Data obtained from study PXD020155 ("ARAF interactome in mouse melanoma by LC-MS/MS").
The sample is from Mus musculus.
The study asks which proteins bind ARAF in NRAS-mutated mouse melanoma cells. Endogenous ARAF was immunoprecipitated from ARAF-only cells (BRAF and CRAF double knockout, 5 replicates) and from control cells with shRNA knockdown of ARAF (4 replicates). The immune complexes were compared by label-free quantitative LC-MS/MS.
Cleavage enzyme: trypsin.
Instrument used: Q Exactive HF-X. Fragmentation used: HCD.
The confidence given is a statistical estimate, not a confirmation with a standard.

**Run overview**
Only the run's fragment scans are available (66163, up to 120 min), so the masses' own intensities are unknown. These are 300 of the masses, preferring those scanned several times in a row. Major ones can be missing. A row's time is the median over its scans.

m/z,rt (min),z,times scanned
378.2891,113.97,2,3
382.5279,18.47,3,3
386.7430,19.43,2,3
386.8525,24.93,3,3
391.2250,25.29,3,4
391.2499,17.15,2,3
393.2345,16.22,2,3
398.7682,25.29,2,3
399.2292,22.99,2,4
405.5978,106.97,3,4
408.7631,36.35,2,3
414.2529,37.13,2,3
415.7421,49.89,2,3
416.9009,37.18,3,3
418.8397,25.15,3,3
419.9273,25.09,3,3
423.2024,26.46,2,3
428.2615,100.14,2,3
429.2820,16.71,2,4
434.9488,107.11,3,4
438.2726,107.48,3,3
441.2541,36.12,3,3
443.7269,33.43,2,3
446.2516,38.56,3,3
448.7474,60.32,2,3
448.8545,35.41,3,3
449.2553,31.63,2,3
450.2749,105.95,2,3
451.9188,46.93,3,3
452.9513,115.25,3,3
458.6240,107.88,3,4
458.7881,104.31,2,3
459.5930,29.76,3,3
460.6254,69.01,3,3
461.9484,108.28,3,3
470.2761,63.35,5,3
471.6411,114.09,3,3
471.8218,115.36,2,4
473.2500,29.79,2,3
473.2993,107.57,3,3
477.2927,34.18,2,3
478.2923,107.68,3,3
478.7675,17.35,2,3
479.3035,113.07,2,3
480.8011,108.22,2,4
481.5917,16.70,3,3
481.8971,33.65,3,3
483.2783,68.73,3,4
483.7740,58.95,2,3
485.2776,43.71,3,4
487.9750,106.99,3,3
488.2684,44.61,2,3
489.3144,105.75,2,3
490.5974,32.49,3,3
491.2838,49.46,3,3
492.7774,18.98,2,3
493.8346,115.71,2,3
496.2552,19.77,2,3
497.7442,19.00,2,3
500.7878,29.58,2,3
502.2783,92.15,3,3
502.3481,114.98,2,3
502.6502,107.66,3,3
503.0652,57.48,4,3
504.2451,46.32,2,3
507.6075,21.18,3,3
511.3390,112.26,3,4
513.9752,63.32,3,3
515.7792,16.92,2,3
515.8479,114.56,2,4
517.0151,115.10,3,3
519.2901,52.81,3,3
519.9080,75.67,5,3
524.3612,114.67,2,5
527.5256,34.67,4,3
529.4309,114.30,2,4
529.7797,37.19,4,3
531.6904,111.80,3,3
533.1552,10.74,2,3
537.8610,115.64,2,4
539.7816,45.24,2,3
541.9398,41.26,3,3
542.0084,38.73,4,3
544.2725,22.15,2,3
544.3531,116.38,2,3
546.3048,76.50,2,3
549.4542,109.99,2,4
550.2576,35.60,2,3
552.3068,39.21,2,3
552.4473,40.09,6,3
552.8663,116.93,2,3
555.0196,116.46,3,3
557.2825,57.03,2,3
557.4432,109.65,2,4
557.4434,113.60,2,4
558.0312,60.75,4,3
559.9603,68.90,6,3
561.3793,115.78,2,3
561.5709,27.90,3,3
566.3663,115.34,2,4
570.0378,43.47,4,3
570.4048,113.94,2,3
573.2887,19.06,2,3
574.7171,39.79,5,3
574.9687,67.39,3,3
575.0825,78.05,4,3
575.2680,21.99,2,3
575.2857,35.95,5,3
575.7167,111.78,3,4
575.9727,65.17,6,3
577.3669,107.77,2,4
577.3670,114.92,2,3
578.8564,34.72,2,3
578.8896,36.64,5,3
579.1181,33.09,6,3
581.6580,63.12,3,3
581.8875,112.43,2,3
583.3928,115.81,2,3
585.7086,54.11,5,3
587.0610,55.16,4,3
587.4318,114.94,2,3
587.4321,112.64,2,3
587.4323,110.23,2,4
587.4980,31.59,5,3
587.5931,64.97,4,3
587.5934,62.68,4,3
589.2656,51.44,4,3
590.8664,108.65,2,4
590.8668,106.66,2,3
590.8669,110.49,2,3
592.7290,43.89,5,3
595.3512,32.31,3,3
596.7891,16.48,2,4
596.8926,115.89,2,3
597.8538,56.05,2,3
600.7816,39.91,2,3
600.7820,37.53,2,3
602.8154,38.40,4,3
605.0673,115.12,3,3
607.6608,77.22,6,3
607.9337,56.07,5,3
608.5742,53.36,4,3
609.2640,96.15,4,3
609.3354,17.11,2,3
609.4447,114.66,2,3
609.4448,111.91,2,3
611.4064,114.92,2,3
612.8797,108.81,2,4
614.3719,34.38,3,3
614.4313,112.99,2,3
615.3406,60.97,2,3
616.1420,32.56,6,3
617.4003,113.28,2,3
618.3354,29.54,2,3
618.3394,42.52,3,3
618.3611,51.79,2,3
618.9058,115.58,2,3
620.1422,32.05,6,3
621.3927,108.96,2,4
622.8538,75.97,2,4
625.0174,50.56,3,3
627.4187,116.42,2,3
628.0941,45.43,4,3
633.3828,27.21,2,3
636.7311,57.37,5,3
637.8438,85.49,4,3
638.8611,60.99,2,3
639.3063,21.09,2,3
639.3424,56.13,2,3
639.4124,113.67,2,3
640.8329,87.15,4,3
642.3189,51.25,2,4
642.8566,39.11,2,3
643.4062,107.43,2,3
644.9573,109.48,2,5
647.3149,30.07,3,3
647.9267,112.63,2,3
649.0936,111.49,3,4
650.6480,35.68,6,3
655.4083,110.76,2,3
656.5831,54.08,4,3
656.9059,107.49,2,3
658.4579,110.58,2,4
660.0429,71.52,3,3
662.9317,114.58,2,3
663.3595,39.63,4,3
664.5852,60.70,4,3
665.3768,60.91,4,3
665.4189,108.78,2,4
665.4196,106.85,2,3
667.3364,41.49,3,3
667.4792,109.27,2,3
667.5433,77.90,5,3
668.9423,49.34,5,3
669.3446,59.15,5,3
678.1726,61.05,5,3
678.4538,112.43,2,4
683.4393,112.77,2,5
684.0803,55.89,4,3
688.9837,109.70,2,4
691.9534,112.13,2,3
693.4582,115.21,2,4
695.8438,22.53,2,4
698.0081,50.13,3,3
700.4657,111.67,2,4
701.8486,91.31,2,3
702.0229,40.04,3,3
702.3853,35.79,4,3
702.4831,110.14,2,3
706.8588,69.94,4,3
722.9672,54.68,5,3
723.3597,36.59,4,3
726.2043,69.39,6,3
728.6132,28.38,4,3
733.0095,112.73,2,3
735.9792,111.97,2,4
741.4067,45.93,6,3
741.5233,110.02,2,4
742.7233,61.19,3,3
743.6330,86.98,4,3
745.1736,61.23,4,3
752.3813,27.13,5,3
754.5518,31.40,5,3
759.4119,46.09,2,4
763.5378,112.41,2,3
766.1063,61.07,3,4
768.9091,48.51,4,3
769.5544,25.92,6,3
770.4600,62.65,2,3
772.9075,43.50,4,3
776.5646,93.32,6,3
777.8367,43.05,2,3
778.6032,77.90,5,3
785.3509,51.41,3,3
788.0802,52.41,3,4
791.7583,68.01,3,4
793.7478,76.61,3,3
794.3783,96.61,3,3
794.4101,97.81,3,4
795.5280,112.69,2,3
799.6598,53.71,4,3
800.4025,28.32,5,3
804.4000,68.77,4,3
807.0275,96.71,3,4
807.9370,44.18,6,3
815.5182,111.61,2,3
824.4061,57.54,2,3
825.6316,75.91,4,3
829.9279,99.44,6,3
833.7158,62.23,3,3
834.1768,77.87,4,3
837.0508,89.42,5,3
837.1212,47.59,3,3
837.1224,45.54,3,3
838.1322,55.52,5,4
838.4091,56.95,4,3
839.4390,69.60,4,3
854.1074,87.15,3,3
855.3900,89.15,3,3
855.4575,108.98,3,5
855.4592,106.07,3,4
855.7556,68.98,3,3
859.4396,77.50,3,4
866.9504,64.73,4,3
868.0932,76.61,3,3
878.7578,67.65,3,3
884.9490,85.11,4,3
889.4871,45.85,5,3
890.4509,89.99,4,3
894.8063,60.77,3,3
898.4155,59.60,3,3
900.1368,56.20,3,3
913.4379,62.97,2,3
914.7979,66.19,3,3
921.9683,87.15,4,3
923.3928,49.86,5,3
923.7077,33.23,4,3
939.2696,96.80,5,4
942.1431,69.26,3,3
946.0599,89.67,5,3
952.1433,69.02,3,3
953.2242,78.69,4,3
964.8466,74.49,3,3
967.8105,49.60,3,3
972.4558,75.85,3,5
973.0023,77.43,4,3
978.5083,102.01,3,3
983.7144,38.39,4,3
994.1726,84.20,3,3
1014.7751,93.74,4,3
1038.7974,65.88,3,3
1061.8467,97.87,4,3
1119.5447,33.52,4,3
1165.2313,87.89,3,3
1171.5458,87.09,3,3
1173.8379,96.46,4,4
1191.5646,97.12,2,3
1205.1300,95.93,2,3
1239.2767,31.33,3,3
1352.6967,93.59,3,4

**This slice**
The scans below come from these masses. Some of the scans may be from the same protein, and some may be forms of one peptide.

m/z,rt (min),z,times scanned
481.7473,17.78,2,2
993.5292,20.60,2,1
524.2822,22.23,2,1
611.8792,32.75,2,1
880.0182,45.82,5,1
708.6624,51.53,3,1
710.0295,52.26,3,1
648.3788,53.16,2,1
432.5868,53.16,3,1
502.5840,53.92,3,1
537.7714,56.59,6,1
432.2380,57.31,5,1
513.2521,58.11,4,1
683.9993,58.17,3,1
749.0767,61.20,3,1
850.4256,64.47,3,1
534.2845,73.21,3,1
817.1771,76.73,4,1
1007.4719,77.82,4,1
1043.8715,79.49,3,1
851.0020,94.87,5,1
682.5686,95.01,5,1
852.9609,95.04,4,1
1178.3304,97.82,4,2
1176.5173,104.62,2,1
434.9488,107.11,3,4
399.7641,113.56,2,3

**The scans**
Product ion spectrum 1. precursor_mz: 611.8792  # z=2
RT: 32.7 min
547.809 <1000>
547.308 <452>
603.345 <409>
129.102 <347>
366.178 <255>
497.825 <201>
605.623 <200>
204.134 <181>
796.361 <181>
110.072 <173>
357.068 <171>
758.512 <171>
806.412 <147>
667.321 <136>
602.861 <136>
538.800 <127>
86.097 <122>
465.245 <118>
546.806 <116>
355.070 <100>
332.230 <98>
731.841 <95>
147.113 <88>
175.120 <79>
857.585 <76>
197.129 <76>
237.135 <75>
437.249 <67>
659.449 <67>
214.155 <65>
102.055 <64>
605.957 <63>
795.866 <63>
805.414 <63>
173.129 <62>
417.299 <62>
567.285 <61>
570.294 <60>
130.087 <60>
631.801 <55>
Candidate peptides:
1. LDHVVTIIKGK [0.99]
From: Protein arginine N-methyltransferase 1 (Prmt1, Q9JIF0)
Annotation: 147.113 -> y1 | 204.134 -> y2 | 332.230 -> y3 | 659.449 -> y6 | 758.512 -> y7 | 857.585 -> y8 | 497.825 -> y9++ | 366.178 -> b3 | 465.245 -> b4 | 129.102 -> y1-H2O | 130.087 -> y1-NH3 | 437.249 -> a4 | 86.097 -> immonium L/I | 110.072 -> immonium H

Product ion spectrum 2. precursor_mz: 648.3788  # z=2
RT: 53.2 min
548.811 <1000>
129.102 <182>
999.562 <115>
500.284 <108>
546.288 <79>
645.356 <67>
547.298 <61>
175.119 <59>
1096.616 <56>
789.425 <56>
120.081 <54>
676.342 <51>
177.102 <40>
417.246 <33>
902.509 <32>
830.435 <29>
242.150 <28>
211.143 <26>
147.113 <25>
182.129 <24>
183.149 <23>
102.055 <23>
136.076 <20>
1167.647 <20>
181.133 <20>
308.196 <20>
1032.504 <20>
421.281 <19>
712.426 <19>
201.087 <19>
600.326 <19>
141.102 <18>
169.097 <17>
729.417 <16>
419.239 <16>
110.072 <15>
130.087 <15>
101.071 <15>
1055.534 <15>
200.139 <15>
Candidate peptides:
1. KAPPLLEGAPFR [0.99]
From: Transcription initiation factor TFIID subunit 6 (Taf6, Q62311)
Annotation: 175.119 -> y1 | 419.239 -> y3 | 547.298 -> y5 | 676.342 -> y6 | 789.425 -> y7 | 902.509 -> y8 | 999.562 -> y9 | 500.284 -> y9++ | 1096.616 -> y10 | 548.811 -> y10++ | 1167.647 -> y11 | 200.139 -> b2 | 182.129 -> b2-H2O | 141.102 -> int(AP-CO) | 169.097 -> int(AP) | 183.149 -> int(PL-CO) | 211.143 -> int(PL) | 308.196 -> int(PPL) | 421.281 -> int(PPLL) | 102.055 -> immonium E | 120.081 -> immonium F
Probably co-isolated: LKELEVAESDGQVELER, charge 3, m/z 648.67; its peaks: 417.246 -> y3 | 546.288 -> y4 | 645.356 -> y5 | 712.426 -> b6 | 830.435 -> y7

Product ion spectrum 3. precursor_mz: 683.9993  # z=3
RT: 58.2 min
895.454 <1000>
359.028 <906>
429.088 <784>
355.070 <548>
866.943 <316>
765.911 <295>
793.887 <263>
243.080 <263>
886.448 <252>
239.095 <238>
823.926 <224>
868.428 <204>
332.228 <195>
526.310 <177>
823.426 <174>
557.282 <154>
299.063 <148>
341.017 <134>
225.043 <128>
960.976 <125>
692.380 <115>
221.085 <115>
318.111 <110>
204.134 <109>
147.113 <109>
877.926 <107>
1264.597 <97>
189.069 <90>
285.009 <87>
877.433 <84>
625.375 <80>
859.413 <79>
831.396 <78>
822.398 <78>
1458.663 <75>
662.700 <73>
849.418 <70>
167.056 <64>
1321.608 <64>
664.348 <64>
Candidate peptides:
1. [+42.0106]-SMGSDFYLRYYVGHKGK [0.99]
From: Mago homolog B, exon junction complex core component (Magohb, A0A023T778)
Annotation: 147.113 -> y1 | 204.134 -> y2 | 332.228 -> y3 | 526.310 -> y5 | 625.375 -> y6 | 692.380 -> y11++ | 765.911 -> y12++ | 823.426 -> y13++ | 866.943 -> y14++ | 895.454 -> y15++ | 960.976 -> y16++ | 318.111 -> b3 | 886.448 -> y15-H2O++ | 243.080 -> b2-H2O | 189.069 -> int(MG) | 823.926 -> y13++ iso1

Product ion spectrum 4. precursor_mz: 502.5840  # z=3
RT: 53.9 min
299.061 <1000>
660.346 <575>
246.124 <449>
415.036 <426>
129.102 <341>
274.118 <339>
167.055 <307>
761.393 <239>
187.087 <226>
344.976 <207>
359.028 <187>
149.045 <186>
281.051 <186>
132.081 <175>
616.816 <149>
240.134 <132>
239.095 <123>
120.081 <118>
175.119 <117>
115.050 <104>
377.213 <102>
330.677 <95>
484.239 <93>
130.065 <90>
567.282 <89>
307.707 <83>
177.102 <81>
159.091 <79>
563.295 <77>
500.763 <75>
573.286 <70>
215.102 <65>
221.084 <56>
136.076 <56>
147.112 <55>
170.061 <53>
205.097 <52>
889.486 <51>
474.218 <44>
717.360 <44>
Candidate peptides:
1. SWVDEKTPWTTR [0.99]
From: Transcription initiation factor TFIID subunit 6 (Taf6, Q62311)
Annotation: 175.119 -> y1 | 377.213 -> y3 | 563.295 -> y4 | 660.346 -> y5 | 330.677 -> y5++ | 761.393 -> y6 | 889.486 -> y7 | 567.282 -> y9++ | 616.816 -> y10++ | 274.118 -> b2 | 500.763 -> y8-H2O++ | 246.124 -> a2 | 474.218 -> int(DEKT) | 159.091 -> immonium W

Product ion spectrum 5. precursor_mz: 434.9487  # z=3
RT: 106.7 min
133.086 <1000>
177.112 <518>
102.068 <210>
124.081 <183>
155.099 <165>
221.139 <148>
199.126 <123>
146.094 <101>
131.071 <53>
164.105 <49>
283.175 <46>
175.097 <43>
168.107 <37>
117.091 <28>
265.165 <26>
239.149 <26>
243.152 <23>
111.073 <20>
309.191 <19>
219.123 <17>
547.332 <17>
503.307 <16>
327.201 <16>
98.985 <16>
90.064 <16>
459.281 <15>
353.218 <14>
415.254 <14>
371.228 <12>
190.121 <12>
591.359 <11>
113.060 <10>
Candidate peptides: unassigned

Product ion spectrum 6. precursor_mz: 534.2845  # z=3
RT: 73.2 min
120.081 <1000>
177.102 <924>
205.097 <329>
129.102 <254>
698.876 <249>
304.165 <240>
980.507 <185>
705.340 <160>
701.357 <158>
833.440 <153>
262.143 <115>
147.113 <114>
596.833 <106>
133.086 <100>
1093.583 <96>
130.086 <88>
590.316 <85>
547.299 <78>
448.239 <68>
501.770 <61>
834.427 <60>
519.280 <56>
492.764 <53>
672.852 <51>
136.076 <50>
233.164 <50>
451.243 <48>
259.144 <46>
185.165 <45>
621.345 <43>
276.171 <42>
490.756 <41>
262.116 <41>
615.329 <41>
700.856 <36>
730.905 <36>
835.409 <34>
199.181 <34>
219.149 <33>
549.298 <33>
Candidate peptides:
1. GFGFVLFKDAASVDK [0.99]
From: Heterogeneous nuclear ribonucleoprotein D-like (Hnrnpdl, Q9Z130)
Annotation: 147.113 -> y1 | 262.143 -> y2 | 448.239 -> y4 | 519.280 -> y5 | 590.316 -> y6 | 705.340 -> y7 | 833.440 -> y8 | 980.507 -> y9 | 490.756 -> y9++ | 1093.583 -> y10 | 547.299 -> y10++ | 596.833 -> y11++ | 698.876 -> y13++ | 205.097 -> b2 | 262.116 -> b3 | 621.345 -> b6 | 129.102 -> y1-H2O | 130.086 -> y1-NH3 | 177.102 -> a2 | 276.171 -> int(FK) | 304.165 -> int(GFV) | 120.081 -> immonium F

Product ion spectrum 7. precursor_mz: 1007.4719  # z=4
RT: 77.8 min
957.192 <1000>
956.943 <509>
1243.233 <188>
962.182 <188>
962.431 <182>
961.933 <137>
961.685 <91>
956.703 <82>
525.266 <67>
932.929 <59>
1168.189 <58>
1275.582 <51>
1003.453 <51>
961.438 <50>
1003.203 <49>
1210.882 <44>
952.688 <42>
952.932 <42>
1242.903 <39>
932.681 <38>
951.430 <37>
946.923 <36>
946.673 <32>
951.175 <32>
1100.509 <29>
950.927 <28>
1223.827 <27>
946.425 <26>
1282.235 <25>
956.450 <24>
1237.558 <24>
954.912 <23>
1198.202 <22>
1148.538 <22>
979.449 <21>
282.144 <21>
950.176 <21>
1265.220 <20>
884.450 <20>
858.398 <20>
Candidate peptides: unassigned

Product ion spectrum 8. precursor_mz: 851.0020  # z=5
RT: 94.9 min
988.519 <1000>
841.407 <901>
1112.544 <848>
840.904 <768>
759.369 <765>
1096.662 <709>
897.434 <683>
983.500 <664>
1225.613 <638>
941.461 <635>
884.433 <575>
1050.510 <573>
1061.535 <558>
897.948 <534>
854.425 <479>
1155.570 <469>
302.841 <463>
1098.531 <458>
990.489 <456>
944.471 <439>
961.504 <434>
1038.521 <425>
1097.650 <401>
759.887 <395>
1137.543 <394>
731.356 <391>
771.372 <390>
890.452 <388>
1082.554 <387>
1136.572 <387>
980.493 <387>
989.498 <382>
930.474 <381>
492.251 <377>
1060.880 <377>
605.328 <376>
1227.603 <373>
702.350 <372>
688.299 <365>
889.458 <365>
Candidate peptides: unassigned

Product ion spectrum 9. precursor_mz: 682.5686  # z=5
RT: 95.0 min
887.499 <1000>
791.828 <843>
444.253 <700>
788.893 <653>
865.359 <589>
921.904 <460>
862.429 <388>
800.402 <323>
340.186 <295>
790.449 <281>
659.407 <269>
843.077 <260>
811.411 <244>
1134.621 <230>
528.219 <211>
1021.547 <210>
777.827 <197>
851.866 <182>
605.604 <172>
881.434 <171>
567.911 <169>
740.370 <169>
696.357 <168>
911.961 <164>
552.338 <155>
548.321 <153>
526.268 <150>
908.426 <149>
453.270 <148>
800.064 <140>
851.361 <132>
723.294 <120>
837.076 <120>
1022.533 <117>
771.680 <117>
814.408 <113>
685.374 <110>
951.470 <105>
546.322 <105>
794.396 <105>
Candidate peptides:
1. GQHFLLDPLLPELLVFPAQTDLHEHPLYR [0.90]
From: 28S rRNA (cytosine-C(5))-methyltransferase (Nsun5, Q8K4F6)
Annotation: 548.321 -> y4 | 685.374 -> y5 | 814.408 -> y6 | 951.470 -> y7 | 740.370 -> y12++ | 788.893 -> y13++ | 526.268 -> y13+++ | 862.429 -> y14++ | 911.961 -> y15++ | 811.411 -> b7 | 1021.547 -> b9 | 1134.621 -> b10 | 340.186 -> b6-NH3++ | 794.396 -> b7-NH3 | 453.270 -> int(LLPE) | 552.338 -> int(PELLV)

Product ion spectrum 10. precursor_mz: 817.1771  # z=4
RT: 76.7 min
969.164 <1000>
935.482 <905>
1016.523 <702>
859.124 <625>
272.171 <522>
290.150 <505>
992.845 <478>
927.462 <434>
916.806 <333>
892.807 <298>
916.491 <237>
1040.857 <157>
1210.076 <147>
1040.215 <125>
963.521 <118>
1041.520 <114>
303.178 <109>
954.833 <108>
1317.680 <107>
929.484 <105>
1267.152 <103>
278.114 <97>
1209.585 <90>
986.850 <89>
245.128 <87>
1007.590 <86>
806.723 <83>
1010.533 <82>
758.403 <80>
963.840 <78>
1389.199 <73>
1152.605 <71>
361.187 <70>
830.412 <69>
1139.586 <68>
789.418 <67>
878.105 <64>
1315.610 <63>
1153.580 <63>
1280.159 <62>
Candidate peptides:
1. FAAATGATPIAGRFTPGTFTNQIQAAFREPR [0.90]
From: Small ribosomal subunit protein uS2 (Rpsa, P14206)
Annotation: 272.171 -> y2 | 789.418 -> y13++ | 859.124 -> y23+++ | 892.807 -> y24+++ | 916.491 -> y25+++ | 935.482 -> y26+++ | 969.164 -> y27+++ | 992.845 -> y28+++ | 1016.523 -> y29+++ | 1040.215 -> y30+++ | 290.150 -> b3 | 361.187 -> b4 | 758.403 -> y6-NH3

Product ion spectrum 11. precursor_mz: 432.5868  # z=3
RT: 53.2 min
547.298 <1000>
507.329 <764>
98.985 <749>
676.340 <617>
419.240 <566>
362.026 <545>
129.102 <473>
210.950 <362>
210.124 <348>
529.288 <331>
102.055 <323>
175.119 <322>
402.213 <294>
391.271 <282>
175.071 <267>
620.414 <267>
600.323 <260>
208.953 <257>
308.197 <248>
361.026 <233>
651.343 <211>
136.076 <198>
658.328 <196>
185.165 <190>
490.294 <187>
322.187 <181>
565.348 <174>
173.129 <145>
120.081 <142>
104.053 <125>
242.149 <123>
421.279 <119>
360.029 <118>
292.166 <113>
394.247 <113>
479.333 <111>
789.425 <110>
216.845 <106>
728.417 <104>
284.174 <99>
The same neutral mass as scan 2, at another charge and at about the same time. Recurring here: scan 2's y1, y3, y5, y6 and y7.
Candidate peptides:
1. KAPPLLEGAPFR [0.99]
From: Transcription initiation factor TFIID subunit 6 (Taf6, Q62311)
Annotation: 175.119 -> y1 | 322.187 -> y2 | 419.240 -> y3 | 210.124 -> y3++ | 547.298 -> y5 | 676.340 -> y6 | 789.425 -> y7 | 394.247 -> b4 | 507.329 -> b5 | 620.414 -> b6 | 402.213 -> y3-NH3 | 658.328 -> y6-H2O | 479.333 -> a5 | 308.197 -> int(PPL) | 421.279 -> int(PPLL) | 102.055 -> immonium E | 120.081 -> immonium F

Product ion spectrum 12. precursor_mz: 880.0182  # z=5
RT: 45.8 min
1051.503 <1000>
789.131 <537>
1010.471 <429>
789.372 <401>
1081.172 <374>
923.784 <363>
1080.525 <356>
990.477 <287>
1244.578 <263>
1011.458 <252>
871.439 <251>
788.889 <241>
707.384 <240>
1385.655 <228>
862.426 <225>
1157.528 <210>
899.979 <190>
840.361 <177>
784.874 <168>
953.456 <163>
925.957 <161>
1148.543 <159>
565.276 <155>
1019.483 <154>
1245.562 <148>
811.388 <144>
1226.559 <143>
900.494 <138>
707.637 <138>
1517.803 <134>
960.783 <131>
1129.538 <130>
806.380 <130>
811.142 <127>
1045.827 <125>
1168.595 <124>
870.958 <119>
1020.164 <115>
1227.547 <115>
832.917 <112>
Candidate peptides:
1. FGSPHADQLGFSPSAQPHGHTFNQSSSSQWRQDALSSQRK [0.60]
From: RNA-binding protein 7 (Rbm7, Q9CQT2), if the peptide is right
Annotation: 925.957 -> y16++ | 923.784 -> y24+++ | 1051.503 -> y28+++ | 1080.525 -> y29+++ | 1129.538 -> y30+++ | 1148.543 -> y31+++ | 840.361 -> b8 | 953.456 -> b9 | 1010.471 -> b10 | 1157.528 -> b11 | 1244.578 -> b12 | 1226.559 -> b12-H2O | 1227.547 -> b12-NH3 | 1019.483 -> b20-H2O++

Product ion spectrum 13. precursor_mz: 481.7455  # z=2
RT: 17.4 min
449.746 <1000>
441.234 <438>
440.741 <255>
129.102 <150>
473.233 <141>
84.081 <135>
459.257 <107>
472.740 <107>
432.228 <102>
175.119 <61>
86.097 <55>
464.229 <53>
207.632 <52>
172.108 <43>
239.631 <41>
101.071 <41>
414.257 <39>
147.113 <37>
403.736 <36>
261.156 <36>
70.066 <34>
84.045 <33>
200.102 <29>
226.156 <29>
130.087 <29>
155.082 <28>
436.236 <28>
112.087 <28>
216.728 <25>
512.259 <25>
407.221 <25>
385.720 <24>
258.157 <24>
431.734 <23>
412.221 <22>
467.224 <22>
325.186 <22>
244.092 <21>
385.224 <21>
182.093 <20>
Candidate peptides:
1. QAGLDRM[+15.9949]R [0.90]
From: Heterogeneous nuclear ribonucleoprotein F (Hnrnpf, Q9Z2X1)
Annotation: 175.119 -> y1 | 200.102 -> b2 | 258.157 -> y2-CH4SO | 414.257 -> y3-CH4SO | 182.093 -> b2-H2O | 467.224 -> b5-H2O | 101.071 -> a1 | 172.108 -> a2 | 449.746 -> precursor-CH4SO++ | 472.740 -> precursor-H2O++ | 473.233 -> precursor-NH3++ | 84.045 -> immonium Q-NH3 | 86.097 -> immonium L/I | 112.087 -> immonium R-NH3

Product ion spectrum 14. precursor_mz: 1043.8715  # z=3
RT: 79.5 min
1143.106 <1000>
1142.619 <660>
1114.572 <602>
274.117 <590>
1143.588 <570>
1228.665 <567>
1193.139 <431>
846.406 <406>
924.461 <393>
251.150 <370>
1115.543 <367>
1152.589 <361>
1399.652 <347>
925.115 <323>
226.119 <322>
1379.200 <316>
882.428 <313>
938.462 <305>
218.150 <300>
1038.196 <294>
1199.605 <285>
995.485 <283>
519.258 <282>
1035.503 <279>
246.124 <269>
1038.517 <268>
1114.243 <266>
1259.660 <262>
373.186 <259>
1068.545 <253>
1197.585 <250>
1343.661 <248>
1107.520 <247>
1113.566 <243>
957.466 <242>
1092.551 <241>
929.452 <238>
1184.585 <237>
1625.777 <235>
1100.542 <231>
Against scan 4, the neutral mass is about 1623.86 Da heavier. Shared peaks include that scan's b2. Moved by the same mass, divided by the ion's charge: that scan's y5++ to 1142.619 (y21++ here), y9++ to 1379.200 (y25++ here).
Candidate peptides:
1. SWVDEKTPWTTRYGSIAGLAELGHDVIK [0.60]
From: Transcription initiation factor TFIID subunit 6 (Taf6, Q62311), if the peptide is right
Annotation: 1142.619 -> y21++ | 1193.139 -> y22++ | 1379.200 -> y25++ | 274.117 -> b2 | 373.186 -> b3 | 846.406 -> b7 | 246.124 -> a2 | 1038.196 -> precursor-NH3+++

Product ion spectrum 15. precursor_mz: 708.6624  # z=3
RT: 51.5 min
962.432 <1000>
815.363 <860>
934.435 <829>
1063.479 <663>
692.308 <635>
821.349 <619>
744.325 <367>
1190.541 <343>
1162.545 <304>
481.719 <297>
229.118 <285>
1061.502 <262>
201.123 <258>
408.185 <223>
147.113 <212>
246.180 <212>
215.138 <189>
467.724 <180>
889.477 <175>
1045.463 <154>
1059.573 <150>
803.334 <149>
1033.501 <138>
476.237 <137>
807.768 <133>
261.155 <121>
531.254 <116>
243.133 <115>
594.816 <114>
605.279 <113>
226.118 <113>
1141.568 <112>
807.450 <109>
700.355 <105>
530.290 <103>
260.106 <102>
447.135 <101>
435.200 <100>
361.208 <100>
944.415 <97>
Candidate peptides:
1. EGRQSGEAFVELESEDDVK [0.99]
From: Heterogeneous nuclear ribonucleoprotein F (Hnrnpf, Q9Z2X1)
Annotation: 147.113 -> y1 | 246.180 -> y2 | 361.208 -> y3 | 476.237 -> y4 | 605.279 -> y5 | 692.308 -> y6 | 821.349 -> y7 | 934.435 -> y8 | 467.724 -> y8++ | 1063.479 -> y9 | 1162.545 -> y10 | 744.325 -> b7 | 815.363 -> b8 | 408.185 -> b8++ | 962.432 -> b9 | 481.719 -> b9++ | 1061.502 -> b10 | 531.254 -> b10++ | 1190.541 -> b11 | 803.334 -> y7-H2O | 1045.463 -> y9-H2O | 944.415 -> b9-H2O | 1033.501 -> a10 | 201.123 -> int(VE-CO) | 215.138 -> int(EL-CO) | 229.118 -> int(VE) | 243.133 -> int(EL) | 447.135 -> int(SEDD)

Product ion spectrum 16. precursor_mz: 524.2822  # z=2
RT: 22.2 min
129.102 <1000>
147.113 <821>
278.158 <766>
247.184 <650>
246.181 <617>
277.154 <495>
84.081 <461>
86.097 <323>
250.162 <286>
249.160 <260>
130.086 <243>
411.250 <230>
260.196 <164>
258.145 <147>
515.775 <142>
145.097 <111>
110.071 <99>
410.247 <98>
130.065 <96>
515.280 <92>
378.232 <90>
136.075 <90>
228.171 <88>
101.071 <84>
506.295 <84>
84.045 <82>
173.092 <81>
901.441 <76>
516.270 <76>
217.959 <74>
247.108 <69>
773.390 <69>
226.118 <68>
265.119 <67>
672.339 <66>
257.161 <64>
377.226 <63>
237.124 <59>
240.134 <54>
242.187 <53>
Candidate peptides:
1. ISREWTQK [0.90]
From: Ubiquitin-conjugating enzyme E2 D3 (Ube2d3, P61079)
Annotation: 147.113 -> y1 | 672.339 -> b5 | 773.390 -> b6 | 901.441 -> b7 | 129.102 -> y1-H2O | 130.086 -> y1-NH3 | 257.161 -> y2-H2O | 258.145 -> y2-NH3 | 515.280 -> precursor-H2O++ | 515.775 -> precursor-NH3++ | 84.045 -> immonium E-H2O | 84.081 -> immonium K-NH3 | 86.097 -> immonium L/I | 101.071 -> immonium Q

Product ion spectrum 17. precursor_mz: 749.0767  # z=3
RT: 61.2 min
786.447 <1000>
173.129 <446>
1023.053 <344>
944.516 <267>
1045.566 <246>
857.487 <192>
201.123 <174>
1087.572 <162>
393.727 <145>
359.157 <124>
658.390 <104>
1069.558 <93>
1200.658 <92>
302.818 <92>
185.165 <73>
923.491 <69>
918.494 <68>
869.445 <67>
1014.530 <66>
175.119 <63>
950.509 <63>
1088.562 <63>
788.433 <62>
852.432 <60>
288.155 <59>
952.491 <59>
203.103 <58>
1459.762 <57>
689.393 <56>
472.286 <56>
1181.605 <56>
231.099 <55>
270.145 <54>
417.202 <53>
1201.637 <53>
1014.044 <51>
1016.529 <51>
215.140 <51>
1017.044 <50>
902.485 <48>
Candidate peptides:
1. SISLTRPGSSTLTSAPNSILSR [0.90]
From: Pleckstrin homology domain-containing family A member 2 (Plekha2, Q9ERS5)
Annotation: 175.119 -> y1 | 689.393 -> y6 | 786.447 -> y7 | 393.727 -> y7++ | 857.487 -> y8 | 944.516 -> y9 | 1045.566 -> y10 | 1023.053 -> y20++ | 201.123 -> b2 | 288.155 -> b3 | 658.390 -> b6 | 1087.572 -> b11 | 1200.658 -> b12 | 1014.044 -> y20-H2O++ | 1014.530 -> y20-NH3++ | 270.145 -> b3-H2O | 1069.558 -> b11-H2O | 173.129 -> a2 | 215.140 -> int(LT)

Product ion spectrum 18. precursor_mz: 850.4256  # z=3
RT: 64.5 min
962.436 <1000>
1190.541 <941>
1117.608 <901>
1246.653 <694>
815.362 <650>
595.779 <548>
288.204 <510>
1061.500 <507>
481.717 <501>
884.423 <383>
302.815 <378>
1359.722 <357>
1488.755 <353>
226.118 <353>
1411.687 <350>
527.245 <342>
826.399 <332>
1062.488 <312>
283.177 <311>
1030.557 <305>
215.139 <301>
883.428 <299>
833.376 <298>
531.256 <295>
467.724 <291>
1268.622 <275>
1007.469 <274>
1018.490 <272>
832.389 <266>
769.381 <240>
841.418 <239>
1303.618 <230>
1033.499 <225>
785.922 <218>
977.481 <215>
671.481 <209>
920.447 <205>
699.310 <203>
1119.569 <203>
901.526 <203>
Compared with scan 15, this peptide measures about 425.29 Da heavier. Recurring here: scan 15's b8, b9, b9++, b10, b10++ and b11. Shifted by that mass: scan 15's y2 to 671.481 (y6 here), y4 to 901.526 (y8 here), y5 to 1030.557 (y9 here), y6 to 1117.608 (y10 here), y7 to 1246.653 (y11 here).
Candidate peptides:
1. EGRQSGEAFVELESEDDVKLALK [0.90]
From: Heterogeneous nuclear ribonucleoprotein F (Hnrnpf, Q9Z2X1)
Annotation: 671.481 -> y6 | 901.526 -> y8 | 1030.557 -> y9 | 1117.608 -> y10 | 1246.653 -> y11 | 1359.722 -> y12 | 1488.755 -> y13 | 815.362 -> b8 | 962.436 -> b9 | 481.717 -> b9++ | 1061.500 -> b10 | 531.256 -> b10++ | 1190.541 -> b11 | 595.779 -> b11++ | 1303.618 -> b12 | 785.922 -> y14-NH3++ | 1033.499 -> a10

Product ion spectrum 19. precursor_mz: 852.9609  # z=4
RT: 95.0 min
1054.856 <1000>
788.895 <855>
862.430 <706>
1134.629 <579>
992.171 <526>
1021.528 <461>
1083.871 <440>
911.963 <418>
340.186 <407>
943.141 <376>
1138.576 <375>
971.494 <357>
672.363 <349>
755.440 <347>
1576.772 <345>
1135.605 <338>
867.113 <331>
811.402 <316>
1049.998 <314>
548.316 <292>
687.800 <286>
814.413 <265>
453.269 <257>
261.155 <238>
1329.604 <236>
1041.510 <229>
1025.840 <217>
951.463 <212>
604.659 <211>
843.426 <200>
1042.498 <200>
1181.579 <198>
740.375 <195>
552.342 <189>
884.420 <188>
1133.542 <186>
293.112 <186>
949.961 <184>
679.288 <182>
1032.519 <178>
Same neutral mass as scan 9, in a different charge state and at about the same time. The peaks in common include scan 9's b10, y4, y6, y7, y12++, y13++, y14++ and y15++.
Candidate peptides:
1. GQHFLLDPLLPELLVFPAQTDLHEHPLYR [0.90]
From: 28S rRNA (cytosine-C(5))-methyltransferase (Nsun5, Q8K4F6)
Annotation: 548.316 -> y4 | 814.413 -> y6 | 951.463 -> y7 | 740.375 -> y12++ | 1576.772 -> y13 | 788.895 -> y13++ | 862.430 -> y14++ | 911.963 -> y15++ | 811.402 -> b7 | 1021.528 -> b9 | 1134.629 -> b10 | 340.186 -> b6-NH3++ | 672.363 -> b12-NH3++ | 453.269 -> int(LLPE)

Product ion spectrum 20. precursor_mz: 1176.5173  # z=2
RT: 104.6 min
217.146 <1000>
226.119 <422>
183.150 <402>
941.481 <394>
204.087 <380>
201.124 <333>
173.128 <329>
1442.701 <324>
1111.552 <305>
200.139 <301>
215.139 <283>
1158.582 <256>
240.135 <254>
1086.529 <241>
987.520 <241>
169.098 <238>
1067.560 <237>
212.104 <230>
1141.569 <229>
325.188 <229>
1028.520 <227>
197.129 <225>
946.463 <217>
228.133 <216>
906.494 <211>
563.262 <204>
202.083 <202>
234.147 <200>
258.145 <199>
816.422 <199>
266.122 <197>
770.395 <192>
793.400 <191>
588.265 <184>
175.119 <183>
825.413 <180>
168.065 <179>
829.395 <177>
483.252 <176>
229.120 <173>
Candidate peptides: no confident match

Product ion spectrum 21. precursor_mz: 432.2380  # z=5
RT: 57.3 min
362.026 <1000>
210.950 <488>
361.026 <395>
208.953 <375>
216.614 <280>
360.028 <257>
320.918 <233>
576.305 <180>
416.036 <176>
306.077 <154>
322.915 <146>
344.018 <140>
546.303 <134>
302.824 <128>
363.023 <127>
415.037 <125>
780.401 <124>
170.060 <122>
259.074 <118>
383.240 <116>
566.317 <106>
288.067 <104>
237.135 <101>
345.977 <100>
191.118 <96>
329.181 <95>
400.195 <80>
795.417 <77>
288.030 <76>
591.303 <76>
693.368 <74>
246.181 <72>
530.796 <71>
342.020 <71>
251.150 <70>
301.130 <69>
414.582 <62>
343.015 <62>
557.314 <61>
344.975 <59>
Candidate peptides:
1. FAVLHGEAPRISVSFYHVK [0.90]
From: Eukaryotic translation initiation factor 3 subunit B (Eif3b, Q8JZQ9)
Annotation: 246.181 -> y2 | 383.240 -> y3 | 546.303 -> y4 | 693.368 -> y5 | 780.401 -> y6 | 795.417 -> y14++ | 576.305 -> y15+++ | 191.118 -> a2

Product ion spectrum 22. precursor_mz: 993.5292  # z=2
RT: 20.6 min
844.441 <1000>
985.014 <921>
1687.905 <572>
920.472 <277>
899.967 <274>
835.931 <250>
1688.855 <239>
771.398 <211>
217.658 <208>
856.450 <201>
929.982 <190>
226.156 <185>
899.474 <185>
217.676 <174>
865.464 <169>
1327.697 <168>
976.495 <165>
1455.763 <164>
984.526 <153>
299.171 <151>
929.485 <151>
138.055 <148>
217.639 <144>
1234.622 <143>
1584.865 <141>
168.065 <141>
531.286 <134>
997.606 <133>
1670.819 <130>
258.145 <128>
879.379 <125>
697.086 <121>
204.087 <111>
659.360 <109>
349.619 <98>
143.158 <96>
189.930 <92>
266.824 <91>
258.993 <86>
Candidate peptides:
1. VAQPKEVYRQQQQQQK [0.90]
From: Heterogeneous nuclear ribonucleoprotein D-like (Hnrnpdl, Q9Z130)
Annotation: 531.286 -> y4 | 1234.622 -> y9 | 1687.905 -> y13 | 844.441 -> y13++ | 299.171 -> b3 | 1327.697 -> b11 | 1455.763 -> b12 | 856.450 -> b14++ | 920.472 -> b15++ | 258.145 -> y2-NH3 | 835.931 -> y13-NH3++ | 899.474 -> y14-H2O++ | 899.967 -> y14-NH3++ | 984.526 -> precursor-H2O++ | 985.014 -> precursor-NH3++ | 226.156 -> int(PK)

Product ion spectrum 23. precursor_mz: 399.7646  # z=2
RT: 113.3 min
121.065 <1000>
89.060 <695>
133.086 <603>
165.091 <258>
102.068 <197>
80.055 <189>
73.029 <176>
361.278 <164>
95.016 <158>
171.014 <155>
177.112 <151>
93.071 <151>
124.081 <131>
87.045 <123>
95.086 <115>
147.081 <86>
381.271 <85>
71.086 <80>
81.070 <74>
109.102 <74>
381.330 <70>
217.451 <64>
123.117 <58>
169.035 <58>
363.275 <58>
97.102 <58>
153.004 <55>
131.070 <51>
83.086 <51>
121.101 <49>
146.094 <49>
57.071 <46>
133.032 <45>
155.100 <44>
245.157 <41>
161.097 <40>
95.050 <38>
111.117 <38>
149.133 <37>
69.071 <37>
Candidate peptides: unassigned

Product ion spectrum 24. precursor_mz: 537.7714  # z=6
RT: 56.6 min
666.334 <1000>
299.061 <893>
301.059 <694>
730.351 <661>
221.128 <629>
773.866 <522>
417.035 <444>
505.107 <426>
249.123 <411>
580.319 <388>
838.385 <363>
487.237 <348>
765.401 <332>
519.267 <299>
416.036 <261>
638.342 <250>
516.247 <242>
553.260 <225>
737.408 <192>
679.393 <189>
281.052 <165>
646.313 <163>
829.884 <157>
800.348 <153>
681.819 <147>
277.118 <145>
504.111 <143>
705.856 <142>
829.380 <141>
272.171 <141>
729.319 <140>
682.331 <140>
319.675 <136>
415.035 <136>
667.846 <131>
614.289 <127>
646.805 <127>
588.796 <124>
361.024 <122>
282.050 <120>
Candidate peptides: unassigned

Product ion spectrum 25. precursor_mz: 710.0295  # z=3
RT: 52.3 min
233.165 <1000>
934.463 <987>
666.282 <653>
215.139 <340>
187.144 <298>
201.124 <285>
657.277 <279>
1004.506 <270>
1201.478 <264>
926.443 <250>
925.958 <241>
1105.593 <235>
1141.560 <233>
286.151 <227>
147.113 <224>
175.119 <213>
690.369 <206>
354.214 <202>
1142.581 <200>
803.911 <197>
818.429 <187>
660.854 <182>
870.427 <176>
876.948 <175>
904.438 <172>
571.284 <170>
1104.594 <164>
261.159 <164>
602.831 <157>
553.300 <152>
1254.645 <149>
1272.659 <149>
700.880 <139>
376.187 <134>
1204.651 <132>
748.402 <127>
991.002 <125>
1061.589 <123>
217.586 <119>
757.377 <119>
Candidate peptides:
1. FIDEQQILHWQHYSRK [0.99]
From: Mediator of RNA polymerase II transcription subunit 31 (Med31, Q9CXU1)
Annotation: 147.113 -> y1 | 690.369 -> y5 | 818.429 -> y6 | 1004.506 -> y7 | 1141.560 -> y8 | 571.284 -> y8++ | 1254.645 -> y9 | 748.402 -> y11++ | 876.948 -> y13++ | 934.463 -> y14++ | 991.002 -> y15++ | 261.159 -> b2 | 376.187 -> b3 | 803.911 -> y12-NH3++ | 925.958 -> y14-NH3++ | 904.438 -> b14-H2O++ | 233.165 -> a2

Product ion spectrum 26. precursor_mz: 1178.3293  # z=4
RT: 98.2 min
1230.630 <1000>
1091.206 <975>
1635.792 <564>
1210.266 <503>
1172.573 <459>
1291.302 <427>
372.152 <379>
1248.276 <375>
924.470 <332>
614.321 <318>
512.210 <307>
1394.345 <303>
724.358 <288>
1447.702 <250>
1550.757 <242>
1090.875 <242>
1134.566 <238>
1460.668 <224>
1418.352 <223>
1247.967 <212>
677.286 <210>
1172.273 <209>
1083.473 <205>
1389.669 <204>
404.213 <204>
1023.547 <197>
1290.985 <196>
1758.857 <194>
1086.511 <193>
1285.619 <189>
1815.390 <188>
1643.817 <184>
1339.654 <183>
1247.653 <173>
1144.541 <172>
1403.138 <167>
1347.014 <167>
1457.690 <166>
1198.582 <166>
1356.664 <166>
Candidate peptides: unknown

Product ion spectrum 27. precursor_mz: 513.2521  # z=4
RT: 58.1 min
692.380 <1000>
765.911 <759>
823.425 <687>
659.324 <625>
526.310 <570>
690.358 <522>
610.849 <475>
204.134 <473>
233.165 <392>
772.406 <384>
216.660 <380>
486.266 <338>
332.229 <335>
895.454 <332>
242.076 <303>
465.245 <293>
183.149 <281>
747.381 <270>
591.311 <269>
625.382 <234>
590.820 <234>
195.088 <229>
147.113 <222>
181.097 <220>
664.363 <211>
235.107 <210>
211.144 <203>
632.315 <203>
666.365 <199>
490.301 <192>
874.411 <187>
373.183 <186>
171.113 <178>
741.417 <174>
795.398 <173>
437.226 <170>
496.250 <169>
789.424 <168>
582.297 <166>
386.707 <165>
The same neutral mass as scan 3, at another charge and at about the same time. The peaks in common include that scan's y2, y3, y5, y6, y11++, y12++, y13++ and y15++.
Candidate peptides:
1. [+42.0106]-SMGSDFYLRYYVGHKGK [0.99]
From: Mago homolog B, exon junction complex core component (Magohb, A0A023T778)
Annotation: 147.113 -> y1 | 204.134 -> y2 | 332.229 -> y3 | 526.310 -> y5 | 625.382 -> y6 | 610.849 -> y10++ | 692.380 -> y11++ | 765.911 -> y12++ | 823.425 -> y13++ | 895.454 -> y15++

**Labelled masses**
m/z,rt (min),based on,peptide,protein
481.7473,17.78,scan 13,QAGLDRM[+15.9949]R,Hnrnpf
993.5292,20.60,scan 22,VAQPKEVYRQQQQQQK,Hnrnpdl
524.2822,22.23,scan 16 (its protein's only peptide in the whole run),ISREWTQK,Ube2d3 (rests on one peptide)
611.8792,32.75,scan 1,LDHVVTIIKGK,Prmt1
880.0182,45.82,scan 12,FGSPHADQLGFSPSAQPHGHTFNQSSSSQWRQDALSSQRK (uncertain),"Rbm7, if the peptide is right"
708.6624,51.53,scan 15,EGRQSGEAFVELESEDDVK,Hnrnpf
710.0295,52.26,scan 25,FIDEQQILHWQHYSRK,Med31
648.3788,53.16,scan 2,KAPPLLEGAPFR,Taf6
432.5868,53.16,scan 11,KAPPLLEGAPFR,Taf6
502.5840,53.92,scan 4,SWVDEKTPWTTR,Taf6
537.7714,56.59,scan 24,unassigned,-
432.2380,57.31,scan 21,FAVLHGEAPRISVSFYHVK,Eif3b
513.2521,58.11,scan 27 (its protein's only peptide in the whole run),[+42.0106]-SMGSDFYLRYYVGHKGK,Magohb (rests on one peptide)
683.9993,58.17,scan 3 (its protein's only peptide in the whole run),[+42.0106]-SMGSDFYLRYYVGHKGK,Magohb (rests on one peptide)
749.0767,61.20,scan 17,SISLTRPGSSTLTSAPNSILSR,Plekha2
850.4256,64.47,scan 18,EGRQSGEAFVELESEDDVKLALK,Hnrnpf
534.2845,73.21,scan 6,GFGFVLFKDAASVDK,Hnrnpdl
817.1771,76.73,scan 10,FAAATGATPIAGRFTPGTFTNQIQAAFREPR,Rpsa
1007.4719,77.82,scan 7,unassigned,-
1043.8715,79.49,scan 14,SWVDEKTPWTTRYGSIAGLAELGHDVIK (uncertain),"Taf6, if the peptide is right"
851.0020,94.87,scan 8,unassigned,-
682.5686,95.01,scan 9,GQHFLLDPLLPELLVFPAQTDLHEHPLYR,Nsun5
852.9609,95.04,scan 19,GQHFLLDPLLPELLVFPAQTDLHEHPLYR,Nsun5
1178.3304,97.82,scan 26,unassigned,-
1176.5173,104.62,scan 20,unassigned,-
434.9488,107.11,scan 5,unassigned,-
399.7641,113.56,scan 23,unassigned,-

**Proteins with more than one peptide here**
- Scans 2, 4 and 11: 2 peptides of Transcription initiation factor TFIID subunit 6 (Taf6, Q62311). These scans cover residues 196-207 and 362-373 of its 678 residues. Scan 14 may belong here too.
- Scans 6 and 22: 2 peptides of Heterogeneous nuclear ribonucleoprotein D-like (Hnrnpdl, Q9Z130). These scans cover residues 71-85 and 188-203 of its 301 residues.
- Scans 13, 15 and 18: 3 peptides of Heterogeneous nuclear ribonucleoprotein F (Hnrnpf, Q9Z2X1). These scans cover residues 50-72 and 225-232 of its 415 residues.